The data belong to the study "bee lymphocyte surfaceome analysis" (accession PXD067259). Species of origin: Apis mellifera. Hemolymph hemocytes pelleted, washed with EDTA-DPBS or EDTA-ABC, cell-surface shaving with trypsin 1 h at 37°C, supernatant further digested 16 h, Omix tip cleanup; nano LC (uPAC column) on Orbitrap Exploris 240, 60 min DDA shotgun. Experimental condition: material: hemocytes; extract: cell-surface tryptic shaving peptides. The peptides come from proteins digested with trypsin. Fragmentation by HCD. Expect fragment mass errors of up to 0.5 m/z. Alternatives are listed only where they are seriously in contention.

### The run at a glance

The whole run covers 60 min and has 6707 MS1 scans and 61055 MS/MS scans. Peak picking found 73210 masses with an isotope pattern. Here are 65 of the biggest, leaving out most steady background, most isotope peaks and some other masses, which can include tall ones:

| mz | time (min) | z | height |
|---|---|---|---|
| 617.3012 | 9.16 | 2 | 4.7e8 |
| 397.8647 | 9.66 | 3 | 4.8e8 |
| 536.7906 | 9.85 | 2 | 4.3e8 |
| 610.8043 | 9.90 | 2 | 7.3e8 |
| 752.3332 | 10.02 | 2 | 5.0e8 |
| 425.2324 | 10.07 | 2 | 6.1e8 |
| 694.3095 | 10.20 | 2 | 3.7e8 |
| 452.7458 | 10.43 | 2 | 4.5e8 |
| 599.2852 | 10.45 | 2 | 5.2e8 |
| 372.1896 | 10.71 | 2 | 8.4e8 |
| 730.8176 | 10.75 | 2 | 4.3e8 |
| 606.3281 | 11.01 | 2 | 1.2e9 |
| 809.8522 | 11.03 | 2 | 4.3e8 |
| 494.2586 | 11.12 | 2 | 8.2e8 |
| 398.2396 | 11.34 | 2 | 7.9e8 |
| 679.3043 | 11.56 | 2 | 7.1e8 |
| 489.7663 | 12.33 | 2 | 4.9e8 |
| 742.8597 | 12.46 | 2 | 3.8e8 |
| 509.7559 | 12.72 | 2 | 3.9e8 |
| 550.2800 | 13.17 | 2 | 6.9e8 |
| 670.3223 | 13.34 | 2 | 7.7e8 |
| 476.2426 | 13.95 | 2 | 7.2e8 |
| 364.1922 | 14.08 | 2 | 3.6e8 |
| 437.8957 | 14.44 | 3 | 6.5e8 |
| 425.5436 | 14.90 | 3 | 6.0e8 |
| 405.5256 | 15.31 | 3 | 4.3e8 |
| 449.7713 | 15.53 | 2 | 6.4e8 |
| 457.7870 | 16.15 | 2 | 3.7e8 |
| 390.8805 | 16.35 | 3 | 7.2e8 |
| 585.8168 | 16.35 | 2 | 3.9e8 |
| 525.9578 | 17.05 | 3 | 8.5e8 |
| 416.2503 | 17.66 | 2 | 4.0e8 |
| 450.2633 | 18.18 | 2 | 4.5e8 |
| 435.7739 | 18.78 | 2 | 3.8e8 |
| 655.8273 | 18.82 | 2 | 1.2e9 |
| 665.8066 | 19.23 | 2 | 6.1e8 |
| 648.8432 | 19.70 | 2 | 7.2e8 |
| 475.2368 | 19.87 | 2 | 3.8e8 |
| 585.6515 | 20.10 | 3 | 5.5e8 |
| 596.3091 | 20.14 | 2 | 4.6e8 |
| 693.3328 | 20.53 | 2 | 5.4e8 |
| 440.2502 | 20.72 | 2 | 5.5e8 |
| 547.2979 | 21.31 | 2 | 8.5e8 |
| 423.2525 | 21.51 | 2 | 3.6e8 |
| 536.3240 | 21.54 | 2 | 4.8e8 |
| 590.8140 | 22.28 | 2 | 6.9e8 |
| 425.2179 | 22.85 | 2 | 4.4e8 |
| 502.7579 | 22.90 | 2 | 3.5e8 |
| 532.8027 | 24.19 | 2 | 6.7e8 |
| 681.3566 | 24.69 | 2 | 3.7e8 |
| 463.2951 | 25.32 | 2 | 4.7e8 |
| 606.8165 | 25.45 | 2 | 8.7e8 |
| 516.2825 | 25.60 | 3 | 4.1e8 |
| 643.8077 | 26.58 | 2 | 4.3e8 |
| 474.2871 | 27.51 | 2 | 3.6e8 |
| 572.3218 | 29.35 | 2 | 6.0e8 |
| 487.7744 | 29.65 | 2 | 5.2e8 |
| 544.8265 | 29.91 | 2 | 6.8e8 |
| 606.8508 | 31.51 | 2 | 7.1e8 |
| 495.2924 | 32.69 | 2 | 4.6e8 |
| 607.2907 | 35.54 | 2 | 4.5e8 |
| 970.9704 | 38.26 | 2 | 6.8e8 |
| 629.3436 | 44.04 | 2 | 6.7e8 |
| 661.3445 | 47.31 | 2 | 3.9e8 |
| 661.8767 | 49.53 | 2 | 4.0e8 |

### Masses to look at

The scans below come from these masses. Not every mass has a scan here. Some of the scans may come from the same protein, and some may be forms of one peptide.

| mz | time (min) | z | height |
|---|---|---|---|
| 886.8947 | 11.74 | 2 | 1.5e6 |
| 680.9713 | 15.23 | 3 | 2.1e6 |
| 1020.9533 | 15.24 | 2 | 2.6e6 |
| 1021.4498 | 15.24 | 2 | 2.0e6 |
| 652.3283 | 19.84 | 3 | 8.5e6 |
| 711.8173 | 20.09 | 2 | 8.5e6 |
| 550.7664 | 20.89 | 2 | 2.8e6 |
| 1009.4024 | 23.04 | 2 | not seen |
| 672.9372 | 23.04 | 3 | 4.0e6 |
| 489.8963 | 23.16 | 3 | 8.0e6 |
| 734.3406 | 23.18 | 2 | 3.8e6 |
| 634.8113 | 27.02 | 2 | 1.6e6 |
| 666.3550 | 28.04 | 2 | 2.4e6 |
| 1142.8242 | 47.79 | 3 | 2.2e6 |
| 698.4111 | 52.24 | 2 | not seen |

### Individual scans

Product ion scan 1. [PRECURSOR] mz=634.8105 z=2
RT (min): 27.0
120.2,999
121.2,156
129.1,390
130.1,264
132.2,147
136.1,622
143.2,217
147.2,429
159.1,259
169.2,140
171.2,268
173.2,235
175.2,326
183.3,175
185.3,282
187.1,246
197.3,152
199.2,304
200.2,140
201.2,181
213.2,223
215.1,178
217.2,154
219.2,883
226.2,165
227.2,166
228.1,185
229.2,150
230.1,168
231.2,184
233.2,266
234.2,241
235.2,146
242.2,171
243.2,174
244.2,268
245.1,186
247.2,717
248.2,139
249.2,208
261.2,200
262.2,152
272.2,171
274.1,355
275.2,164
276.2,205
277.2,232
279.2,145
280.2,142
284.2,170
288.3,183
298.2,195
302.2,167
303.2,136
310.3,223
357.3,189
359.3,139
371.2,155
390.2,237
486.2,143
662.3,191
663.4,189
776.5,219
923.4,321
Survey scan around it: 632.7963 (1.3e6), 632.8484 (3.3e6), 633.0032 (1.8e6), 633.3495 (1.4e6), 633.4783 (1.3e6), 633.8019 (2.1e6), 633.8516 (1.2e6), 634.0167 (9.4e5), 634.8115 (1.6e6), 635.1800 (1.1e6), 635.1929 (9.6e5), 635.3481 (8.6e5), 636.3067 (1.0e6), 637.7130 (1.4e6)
Top candidate: FVVPTNSDFDK - 90%
From: Phospholipase D3 isoform X1 (LOC411715, A0A7M7LQ67)
Fragment annotation: 147.2 [y(1)]; 923.4 [y(8)]; 247.2 [b(2)]; 129.1 [y(1)-H2O]; 244.2 [y(2)-H2O]; 219.2 [a(2)]

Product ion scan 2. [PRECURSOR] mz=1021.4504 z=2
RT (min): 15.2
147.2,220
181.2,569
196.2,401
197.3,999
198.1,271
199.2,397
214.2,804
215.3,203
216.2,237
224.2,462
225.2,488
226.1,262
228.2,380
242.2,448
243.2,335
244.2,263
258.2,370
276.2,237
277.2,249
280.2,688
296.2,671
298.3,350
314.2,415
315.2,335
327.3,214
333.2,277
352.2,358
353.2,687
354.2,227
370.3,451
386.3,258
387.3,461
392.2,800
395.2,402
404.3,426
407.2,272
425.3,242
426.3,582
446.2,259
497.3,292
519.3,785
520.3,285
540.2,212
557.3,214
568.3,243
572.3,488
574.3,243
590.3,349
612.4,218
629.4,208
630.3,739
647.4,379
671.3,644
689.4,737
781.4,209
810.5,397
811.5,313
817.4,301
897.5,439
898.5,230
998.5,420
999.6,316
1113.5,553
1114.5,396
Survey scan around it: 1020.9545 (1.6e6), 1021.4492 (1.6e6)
Top candidate: QLQNTDDIDTSYQDQEK as its M+1 isotope - 85% or QLQN[Deamidated]TDDIDTSYQDQEK - 10%
A deamidated peptide is hard to tell from a heavier isotope of the unmodified one.
From: Uncharacterized protein LOC551557 (551557, A0A7M7GW51)
Fragment annotation, taking the likeliest candidate: 147.2 [y(1)]; 276.2 [y(2)]; 404.3 [y(3)]; 519.3 [y(4)]; 647.4 [y(5)]; 810.5 [y(6)]; 897.5 [y(7)]; 998.5 [y(8)]; 1113.5 [y(9)]; 671.3 [y(11)++]; 242.2 [b(2)]; 370.3 [b(3)]; 386.3 [y(3)-H2O]; 629.4 [y(5)-H2O]; 224.2 [b(2)-H2O]; 225.2 [b(2)-NH3]; 352.2 [b(3)-H2O]; 353.2 [b(3)-NH3]; 568.3 [b(5)-NH3]; 214.2 [a(2)]; 557.3 [a(5) or y(9)++]; 354.2 [b(3)-NH3 isotope]; 520.3 [y(4) isotope]; 898.5 [y(7) isotope]; 999.6 [y(8) isotope]; 1114.5 [y(9) isotope]

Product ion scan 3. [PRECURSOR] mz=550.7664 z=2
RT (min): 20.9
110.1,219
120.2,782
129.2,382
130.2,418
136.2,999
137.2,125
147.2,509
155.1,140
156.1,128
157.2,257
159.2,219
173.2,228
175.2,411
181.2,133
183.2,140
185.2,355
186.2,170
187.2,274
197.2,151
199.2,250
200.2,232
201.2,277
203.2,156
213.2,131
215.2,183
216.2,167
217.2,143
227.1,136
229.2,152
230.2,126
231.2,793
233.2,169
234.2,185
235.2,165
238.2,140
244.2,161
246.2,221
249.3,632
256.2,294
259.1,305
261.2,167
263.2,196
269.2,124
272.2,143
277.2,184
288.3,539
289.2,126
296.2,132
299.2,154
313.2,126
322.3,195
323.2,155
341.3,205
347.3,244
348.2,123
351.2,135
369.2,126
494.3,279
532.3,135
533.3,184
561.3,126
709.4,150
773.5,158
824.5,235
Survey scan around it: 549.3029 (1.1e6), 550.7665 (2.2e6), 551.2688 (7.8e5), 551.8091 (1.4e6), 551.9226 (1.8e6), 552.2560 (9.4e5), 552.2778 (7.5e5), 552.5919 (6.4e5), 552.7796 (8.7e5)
Top candidate: EFDSQFTVK - 99%
From: Phospholipase ABHD3 isoform X1 (LOC551744, A0A7M7R8M3)
Fragment annotation: 147.2 [y(1)]; 246.2 [y(2)]; 347.3 [y(3)]; 494.3 [y(4)]; 709.4 [y(6)]; 824.5 [y(7)]; 277.2 [b(2)]; 129.2 [y(1)-H2O]; 130.2 [y(1)-NH3]; 229.2 [y(2)-NH3]; 259.1 [b(2)-H2O]; 249.3 [a(2)]; 120.2 [imm F]

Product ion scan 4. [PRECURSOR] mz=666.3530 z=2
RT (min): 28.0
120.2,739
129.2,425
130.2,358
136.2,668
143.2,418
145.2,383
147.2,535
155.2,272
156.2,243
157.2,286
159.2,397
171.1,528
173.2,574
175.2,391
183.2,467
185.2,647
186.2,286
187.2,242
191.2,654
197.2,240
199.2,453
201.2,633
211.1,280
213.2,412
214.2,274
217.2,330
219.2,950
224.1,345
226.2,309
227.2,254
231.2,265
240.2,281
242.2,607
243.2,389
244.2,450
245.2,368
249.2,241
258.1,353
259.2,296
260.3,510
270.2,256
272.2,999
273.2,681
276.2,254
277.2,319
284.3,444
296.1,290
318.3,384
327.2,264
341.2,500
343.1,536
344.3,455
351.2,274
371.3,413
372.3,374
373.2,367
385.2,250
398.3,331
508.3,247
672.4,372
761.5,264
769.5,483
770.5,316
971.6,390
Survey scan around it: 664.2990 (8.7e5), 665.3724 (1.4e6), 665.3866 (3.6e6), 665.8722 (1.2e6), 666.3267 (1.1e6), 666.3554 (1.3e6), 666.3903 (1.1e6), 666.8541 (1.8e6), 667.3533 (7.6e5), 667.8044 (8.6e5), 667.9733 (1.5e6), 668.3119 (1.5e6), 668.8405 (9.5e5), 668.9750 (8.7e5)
Top candidate: AFVASSPPPFSPK - 90%
From: Phospholipase D3 isoform X1 (LOC411715, A0A7M7LQ67)
Fragment annotation: 147.2 [y(1)]; 244.2 [y(2)]; 672.4 [y(6)]; 769.5 [y(7)]; 385.2 [y(7)++]; 219.2 [b(2)]; 318.3 [b(3)]; 129.2 [y(1)-H2O]; 226.2 [y(2)-H2O]; 201.2 [b(2)-H2O]; 371.3 [b(4)-H2O]; 191.2 [a(2)]; 120.2 [imm F]

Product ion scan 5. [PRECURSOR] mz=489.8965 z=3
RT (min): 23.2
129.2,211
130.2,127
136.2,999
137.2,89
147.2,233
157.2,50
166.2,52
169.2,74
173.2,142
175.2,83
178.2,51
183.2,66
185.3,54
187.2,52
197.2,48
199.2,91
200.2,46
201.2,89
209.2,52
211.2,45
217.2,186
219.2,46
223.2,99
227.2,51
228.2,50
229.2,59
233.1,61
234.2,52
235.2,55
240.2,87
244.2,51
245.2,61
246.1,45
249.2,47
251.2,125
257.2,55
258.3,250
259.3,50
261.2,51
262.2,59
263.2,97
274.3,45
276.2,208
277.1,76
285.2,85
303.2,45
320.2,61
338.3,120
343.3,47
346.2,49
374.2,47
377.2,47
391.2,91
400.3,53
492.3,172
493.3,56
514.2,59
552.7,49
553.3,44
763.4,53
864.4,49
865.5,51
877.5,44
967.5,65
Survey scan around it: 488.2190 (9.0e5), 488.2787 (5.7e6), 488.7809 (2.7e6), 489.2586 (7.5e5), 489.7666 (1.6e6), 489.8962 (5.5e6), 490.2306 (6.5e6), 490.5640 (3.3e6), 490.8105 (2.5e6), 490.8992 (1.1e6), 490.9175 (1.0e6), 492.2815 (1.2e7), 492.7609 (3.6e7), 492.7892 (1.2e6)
Top candidate: YSIHFDNVTDEK - 99%
From: Uncharacterized protein LOC551557 (551557, A0A7M7GW51)
Fragment annotation: 147.2 [y(1)]; 276.2 [y(2)]; 391.2 [y(3)]; 492.3 [y(4)]; 967.5 [y(8)]; 251.2 [b(2)]; 763.4 [b(6)]; 877.5 [b(7)]; 129.2 [y(1)-H2O]; 258.3 [y(2)-H2O]; 374.2 [y(3)-NH3]; 233.1 [b(2)-H2O]; 346.2 [b(3)-H2O]; 223.2 [a(2)]; 136.2 [imm Y]; 493.3 [y(4) isotope]

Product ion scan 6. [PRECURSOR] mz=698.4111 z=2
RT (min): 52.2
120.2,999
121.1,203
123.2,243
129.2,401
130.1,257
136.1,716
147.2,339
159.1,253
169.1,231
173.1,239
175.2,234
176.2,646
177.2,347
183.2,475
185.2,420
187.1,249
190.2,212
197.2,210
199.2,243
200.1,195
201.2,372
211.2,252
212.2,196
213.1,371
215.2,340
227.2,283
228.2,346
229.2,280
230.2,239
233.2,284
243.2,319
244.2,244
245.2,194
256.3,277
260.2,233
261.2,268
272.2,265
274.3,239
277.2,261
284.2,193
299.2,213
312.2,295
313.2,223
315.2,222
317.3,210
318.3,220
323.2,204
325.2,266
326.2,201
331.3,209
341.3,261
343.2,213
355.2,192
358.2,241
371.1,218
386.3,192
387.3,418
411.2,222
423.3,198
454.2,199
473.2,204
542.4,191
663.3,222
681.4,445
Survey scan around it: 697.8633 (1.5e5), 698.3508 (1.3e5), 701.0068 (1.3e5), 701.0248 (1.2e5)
Top candidate: unknown

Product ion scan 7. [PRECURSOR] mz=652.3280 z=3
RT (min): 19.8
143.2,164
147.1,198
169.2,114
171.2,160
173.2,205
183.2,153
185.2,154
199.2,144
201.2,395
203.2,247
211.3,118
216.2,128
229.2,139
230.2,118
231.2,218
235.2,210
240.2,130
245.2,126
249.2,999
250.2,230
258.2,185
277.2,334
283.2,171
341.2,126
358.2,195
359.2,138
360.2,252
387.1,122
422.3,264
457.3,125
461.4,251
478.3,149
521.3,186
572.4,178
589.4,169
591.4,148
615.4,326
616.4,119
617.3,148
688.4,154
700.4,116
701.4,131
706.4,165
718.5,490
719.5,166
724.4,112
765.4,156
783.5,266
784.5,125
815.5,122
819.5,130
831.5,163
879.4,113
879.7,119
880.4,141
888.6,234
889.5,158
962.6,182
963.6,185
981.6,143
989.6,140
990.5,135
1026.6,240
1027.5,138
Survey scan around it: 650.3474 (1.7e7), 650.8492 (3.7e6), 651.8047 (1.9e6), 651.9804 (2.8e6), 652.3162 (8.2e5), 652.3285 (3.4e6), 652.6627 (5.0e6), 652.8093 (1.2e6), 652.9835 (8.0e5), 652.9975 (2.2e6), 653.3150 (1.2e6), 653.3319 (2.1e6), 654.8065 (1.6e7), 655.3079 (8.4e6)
Top candidate: EVPHSSSIETGIEQTNVK - 99%
From: Mitochondrial intermembrane space import and assembly protein 40-B (726337, A0A7M7GV56)
Fragment annotation: 147.1 [y(1)]; 360.2 [y(3)]; 461.4 [y(4)]; 231.2 [y(4)++]; 589.4 [y(5)]; 718.5 [y(6)]; 831.5 [y(7)]; 888.6 [y(8)]; 989.6 [y(9)]; 815.5 [y(15)++]; 229.2 [b(2)]; 724.4 [b(7)]; 572.4 [y(5)-NH3]; 700.4 [y(6)-H2O]; 701.4 [y(6)-NH3]; 706.4 [b(7)-H2O]; 819.5 [b(8)-H2O]; 201.2 [a(2)]; 719.5 [y(6) isotope]; 889.5 [y(8) isotope]

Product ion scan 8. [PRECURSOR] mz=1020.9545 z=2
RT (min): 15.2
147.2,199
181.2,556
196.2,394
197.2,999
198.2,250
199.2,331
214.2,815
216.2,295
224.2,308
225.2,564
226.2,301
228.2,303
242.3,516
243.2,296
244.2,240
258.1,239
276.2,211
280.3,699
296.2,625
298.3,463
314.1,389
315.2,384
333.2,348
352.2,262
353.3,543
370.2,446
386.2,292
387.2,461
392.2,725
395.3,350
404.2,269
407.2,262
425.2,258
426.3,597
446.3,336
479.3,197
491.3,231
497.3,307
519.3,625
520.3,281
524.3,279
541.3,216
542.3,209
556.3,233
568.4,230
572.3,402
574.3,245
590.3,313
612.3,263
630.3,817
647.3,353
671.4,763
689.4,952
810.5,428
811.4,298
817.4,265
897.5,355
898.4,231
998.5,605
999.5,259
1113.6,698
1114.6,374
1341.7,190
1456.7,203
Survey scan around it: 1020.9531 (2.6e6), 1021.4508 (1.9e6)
Top candidate: QLQNTDDIDTSYQDQEK - 99%
From: Uncharacterized protein LOC551557 (551557, A0A7M7GW51)
Fragment annotation: 147.2 [y(1)]; 276.2 [y(2)]; 404.2 [y(3)]; 519.3 [y(4)]; 647.3 [y(5)]; 810.5 [y(6)]; 897.5 [y(7)]; 998.5 [y(8)]; 1113.6 [y(9)]; 1341.7 [y(11)]; 671.4 [y(11)++]; 1456.7 [y(12)]; 242.3 [b(2)]; 370.2 [b(3)]; 386.2 [y(3)-H2O]; 224.2 [b(2)-H2O]; 225.2 [b(2)-NH3]; 352.2 [b(3)-H2O]; 353.3 [b(3)-NH3]; 568.4 [b(5)-NH3]; 214.2 [a(2)]; 520.3 [y(4) isotope]; 898.4 [y(7) isotope]; 999.5 [y(8) isotope]; 1114.6 [y(9) isotope]

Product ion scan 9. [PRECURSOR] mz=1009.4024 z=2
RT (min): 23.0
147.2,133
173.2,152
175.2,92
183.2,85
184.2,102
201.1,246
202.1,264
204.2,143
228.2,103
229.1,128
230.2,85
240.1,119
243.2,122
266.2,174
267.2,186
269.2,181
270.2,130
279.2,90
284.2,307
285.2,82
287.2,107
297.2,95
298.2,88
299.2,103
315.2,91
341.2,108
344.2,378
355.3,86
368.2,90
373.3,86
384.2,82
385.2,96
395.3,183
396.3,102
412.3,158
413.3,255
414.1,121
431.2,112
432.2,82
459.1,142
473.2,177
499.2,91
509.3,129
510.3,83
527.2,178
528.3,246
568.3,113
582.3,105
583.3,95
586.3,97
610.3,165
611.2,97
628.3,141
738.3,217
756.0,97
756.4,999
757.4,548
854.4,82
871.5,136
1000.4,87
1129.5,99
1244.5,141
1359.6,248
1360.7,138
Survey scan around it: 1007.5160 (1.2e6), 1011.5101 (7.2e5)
Top candidate: GGSLDDLDDEEDPMDEHK as its M+1 isotope - 99%
From: Mitochondrial intermembrane space import and assembly protein 40-B (726337, A0A7M7GV56)
Fragment annotation: 147.2 [y(1)]; 284.2 [y(2)]; 413.3 [y(3)]; 528.3 [y(4)]; 756.4 [y(6)]; 871.5 [y(7)]; 1129.5 [y(9)]; 1244.5 [y(10)]; 1359.6 [y(11)]; 202.1 [b(3)]; 315.2 [b(4)]; 266.2 [y(2)-H2O]; 267.2 [y(2)-NH3]; 395.3 [y(3)-H2O]; 738.3 [y(6)-H2O]; 854.4 [y(7)-NH3]; 184.2 [b(3)-H2O]; 297.2 [b(4)-H2O]; 412.3 [b(5)-H2O]; 527.2 [b(6)-H2O]; 287.2 [a(4)]; 757.4 [y(6) isotope]; 1360.7 [y(11) isotope]

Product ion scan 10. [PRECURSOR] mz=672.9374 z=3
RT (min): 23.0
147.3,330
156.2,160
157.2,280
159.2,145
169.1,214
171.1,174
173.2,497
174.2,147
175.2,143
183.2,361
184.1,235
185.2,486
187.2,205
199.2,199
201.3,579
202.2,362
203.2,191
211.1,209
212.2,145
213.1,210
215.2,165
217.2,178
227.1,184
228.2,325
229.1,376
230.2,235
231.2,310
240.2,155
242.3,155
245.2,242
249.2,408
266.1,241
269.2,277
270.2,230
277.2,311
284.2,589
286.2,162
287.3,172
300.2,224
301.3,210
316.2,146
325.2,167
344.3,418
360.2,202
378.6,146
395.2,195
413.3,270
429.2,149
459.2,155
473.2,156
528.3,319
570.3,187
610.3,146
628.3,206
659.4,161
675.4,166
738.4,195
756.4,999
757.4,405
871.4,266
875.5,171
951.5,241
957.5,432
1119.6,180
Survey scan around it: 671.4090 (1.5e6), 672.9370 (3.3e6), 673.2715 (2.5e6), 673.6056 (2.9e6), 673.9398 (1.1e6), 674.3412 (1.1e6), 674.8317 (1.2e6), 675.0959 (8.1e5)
Top candidate: GGSLDDLDDEEDPMDEHK - 99%
From: Mitochondrial intermembrane space import and assembly protein 40-B (726337, A0A7M7GV56)
Fragment annotation: 147.3 [y(1)]; 284.2 [y(2)]; 413.3 [y(3)]; 528.3 [y(4)]; 659.4 [y(5)]; 756.4 [y(6)]; 871.4 [y(7)]; 395.2 [y(3)-H2O]; 738.4 [y(6)-H2O]; 287.3 [a(4)]; 757.4 [y(6) isotope]

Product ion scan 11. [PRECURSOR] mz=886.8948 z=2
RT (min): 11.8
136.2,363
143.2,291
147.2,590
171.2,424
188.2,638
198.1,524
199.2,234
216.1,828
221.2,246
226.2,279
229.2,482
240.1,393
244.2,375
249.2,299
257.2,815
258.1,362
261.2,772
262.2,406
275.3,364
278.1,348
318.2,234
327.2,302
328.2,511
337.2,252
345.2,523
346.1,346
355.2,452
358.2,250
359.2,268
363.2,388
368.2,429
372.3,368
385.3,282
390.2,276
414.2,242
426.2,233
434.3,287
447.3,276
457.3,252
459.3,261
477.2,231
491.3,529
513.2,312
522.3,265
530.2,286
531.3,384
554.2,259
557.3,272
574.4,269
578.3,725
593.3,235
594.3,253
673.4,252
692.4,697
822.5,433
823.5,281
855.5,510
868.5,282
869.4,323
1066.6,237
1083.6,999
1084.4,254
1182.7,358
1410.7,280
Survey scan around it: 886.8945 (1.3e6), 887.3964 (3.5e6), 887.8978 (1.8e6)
Top candidate: NTFNNVNNYNSTENK - 99%
From: Protein RRP5 homolog (107964835, A0A7M7IIN5)
Fragment annotation: 147.2 [y(1)]; 261.2 [y(2)]; 390.2 [y(3)]; 491.3 [y(4)]; 578.3 [y(5)]; 692.4 [y(6)]; 855.5 [y(7)]; 1083.6 [y(9)]; 1182.7 [y(10)]; 1410.7 [y(12)]; 216.1 [b(2)]; 363.2 [b(3)]; 477.2 [b(4)]; 1066.6 [y(9)-NH3]; 198.1 [b(2)-H2O]; 345.2 [b(3)-H2O]; 459.3 [b(4)-H2O]; 574.4 [b(5)-NH3]; 673.4 [b(6)-NH3]; 188.2 [a(2)]; 136.2 [imm Y]; 1084.4 [y(9) isotope]

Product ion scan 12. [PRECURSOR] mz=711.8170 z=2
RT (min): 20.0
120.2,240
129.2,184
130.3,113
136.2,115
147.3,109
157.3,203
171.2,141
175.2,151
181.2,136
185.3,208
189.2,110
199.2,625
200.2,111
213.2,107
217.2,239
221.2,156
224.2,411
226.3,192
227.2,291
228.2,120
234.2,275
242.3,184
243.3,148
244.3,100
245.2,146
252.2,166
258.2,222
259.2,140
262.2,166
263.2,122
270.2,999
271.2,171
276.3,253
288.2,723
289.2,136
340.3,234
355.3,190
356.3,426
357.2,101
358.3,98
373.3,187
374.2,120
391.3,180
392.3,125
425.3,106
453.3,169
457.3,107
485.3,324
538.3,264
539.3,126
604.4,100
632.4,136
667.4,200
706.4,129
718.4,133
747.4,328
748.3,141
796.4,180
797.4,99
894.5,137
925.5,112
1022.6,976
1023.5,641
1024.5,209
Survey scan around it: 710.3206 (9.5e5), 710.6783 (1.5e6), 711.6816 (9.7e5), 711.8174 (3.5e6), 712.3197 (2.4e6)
Top candidate: ESAIPEEEFDEK - 99%
From: Uncharacterized protein LOC551557 (551557, A0A7M7GW51)
Fragment annotation: 147.3 [y(1)]; 276.3 [y(2)]; 391.3 [y(3)]; 538.3 [y(4)]; 667.4 [y(5)]; 796.4 [y(6)]; 925.5 [y(7)]; 1022.6 [y(8)]; 217.2 [b(2)]; 288.2 [b(3)]; 129.2 [y(1)-H2O]; 258.2 [y(2)-H2O]; 199.2 [b(2)-H2O]; 270.2 [b(3)-H2O]; 189.2 [a(2)]; 373.3 [a(4) or y(3)-H2O]; 120.2 [imm F]; 539.3 [y(4) isotope]; 797.4 [y(6) isotope]; 1023.5 [y(8) isotope]

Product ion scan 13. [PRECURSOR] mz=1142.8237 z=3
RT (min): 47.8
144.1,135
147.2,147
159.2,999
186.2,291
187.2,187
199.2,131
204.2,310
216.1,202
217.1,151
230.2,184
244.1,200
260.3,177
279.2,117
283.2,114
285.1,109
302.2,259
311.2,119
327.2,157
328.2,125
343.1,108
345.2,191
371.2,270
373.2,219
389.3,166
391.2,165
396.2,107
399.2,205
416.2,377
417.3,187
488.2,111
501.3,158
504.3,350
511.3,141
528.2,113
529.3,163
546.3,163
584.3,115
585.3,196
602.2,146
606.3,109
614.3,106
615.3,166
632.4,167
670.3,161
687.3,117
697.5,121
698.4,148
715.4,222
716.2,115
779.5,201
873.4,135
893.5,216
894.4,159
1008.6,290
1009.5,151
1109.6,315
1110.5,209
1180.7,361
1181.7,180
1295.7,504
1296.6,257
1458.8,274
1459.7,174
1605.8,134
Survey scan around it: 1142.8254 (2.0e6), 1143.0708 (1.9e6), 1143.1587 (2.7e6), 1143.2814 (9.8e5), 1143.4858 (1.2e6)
Top candidate: SVWDNIDTQSESNTNEFYDATDNFQDELK as its M+1 isotope - 98%
From: Uncharacterized protein LOC551557 (551557, A0A7M7GW51)
Fragment annotation: 147.2 [y(1)]; 260.3 [y(2)]; 389.3 [y(3)]; 504.3 [y(4)]; 632.4 [y(5)]; 779.5 [y(6)]; 893.5 [y(7)]; 1008.6 [y(8)]; 1109.6 [y(9)]; 1180.7 [y(10)]; 1295.7 [y(11)]; 1458.8 [y(12)]; 1605.8 [y(13)]; 373.2 [b(3)]; 488.2 [b(4)]; 602.2 [b(5)]; 715.4 [b(6)]; 371.2 [y(3)-H2O]; 614.3 [y(5)-H2O]; 615.3 [y(5)-NH3]; 584.3 [b(5)-H2O]; 585.3 [b(5)-NH3]; 698.4 [b(6)-NH3]; 345.2 [a(3)]; 159.2 [imm W]; 716.2 [b(6) isotope]; 894.4 [y(7) isotope]; 1009.5 [y(8) isotope]; 1110.5 [y(9) isotope]; 1181.7 [y(10) isotope]; 1296.6 [y(11) isotope]

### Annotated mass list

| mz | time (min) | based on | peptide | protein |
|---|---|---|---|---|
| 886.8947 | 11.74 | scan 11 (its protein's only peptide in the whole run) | NTFNNVNNYNSTENK | Protein RRP5 homolog (A0A7M7IIN5) (rests on one peptide) |
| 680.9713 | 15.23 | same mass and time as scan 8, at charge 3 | QLQNTDDIDTSYQDQEK | Uncharacterized protein LOC551557 (A0A7M7GW51) |
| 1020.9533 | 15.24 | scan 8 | QLQNTDDIDTSYQDQEK | Uncharacterized protein LOC551557 (A0A7M7GW51) |
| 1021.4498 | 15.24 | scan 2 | QLQNTDDIDTSYQDQEK as its M+1 isotope | Uncharacterized protein LOC551557 (A0A7M7GW51) |
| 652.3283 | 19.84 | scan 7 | EVPHSSSIETGIEQTNVK | Mitochondrial intermembrane space import and assembly protein 40-B (A0A7M7GV56) |
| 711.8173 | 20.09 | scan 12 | ESAIPEEEFDEK | Uncharacterized protein LOC551557 (A0A7M7GW51) |
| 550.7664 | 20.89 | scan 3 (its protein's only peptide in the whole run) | EFDSQFTVK | Phospholipase ABHD3 isoform X1 (A0A7M7R8M3) (rests on one peptide) |
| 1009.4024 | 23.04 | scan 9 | GGSLDDLDDEEDPMDEHK as its M+1 isotope | Mitochondrial intermembrane space import and assembly protein 40-B (A0A7M7GV56) |
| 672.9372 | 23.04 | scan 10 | GGSLDDLDDEEDPMDEHK | Mitochondrial intermembrane space import and assembly protein 40-B (A0A7M7GV56) |
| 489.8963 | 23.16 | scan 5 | YSIHFDNVTDEK | Uncharacterized protein LOC551557 (A0A7M7GW51) |
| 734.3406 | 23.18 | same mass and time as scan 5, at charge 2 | YSIHFDNVTDEK | Uncharacterized protein LOC551557 (A0A7M7GW51) |
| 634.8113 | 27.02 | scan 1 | FVVPTNSDFDK | Phospholipase D3 isoform X1 (A0A7M7LQ67) |
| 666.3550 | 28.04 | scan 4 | AFVASSPPPFSPK | Phospholipase D3 isoform X1 (A0A7M7LQ67) |
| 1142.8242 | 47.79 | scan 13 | SVWDNIDTQSESNTNEFYDATDNFQDELK as its M+1 isotope | Uncharacterized protein LOC551557 (A0A7M7GW51) |
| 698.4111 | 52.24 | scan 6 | no label | - |

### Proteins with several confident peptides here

- Scans 1 and 4: 2 peptides of Phospholipase D3 isoform X1 (LOC411715, A0A7M7LQ67). These scans cover residues 447-459 and 555-565 of its 664 residues.
- Scans 2, 5, 8, 12 and 13: 4 peptides of Uncharacterized protein LOC551557 (551557, A0A7M7GW51). These scans cover residues 107-164 and 218-229 of its 233 residues.
- Scans 7, 9 and 10: 2 peptides of Mitochondrial intermembrane space import and assembly protein 40-B (726337, A0A7M7GV56). These scans cover residues 104-121 and 139-156 of its 156 residues.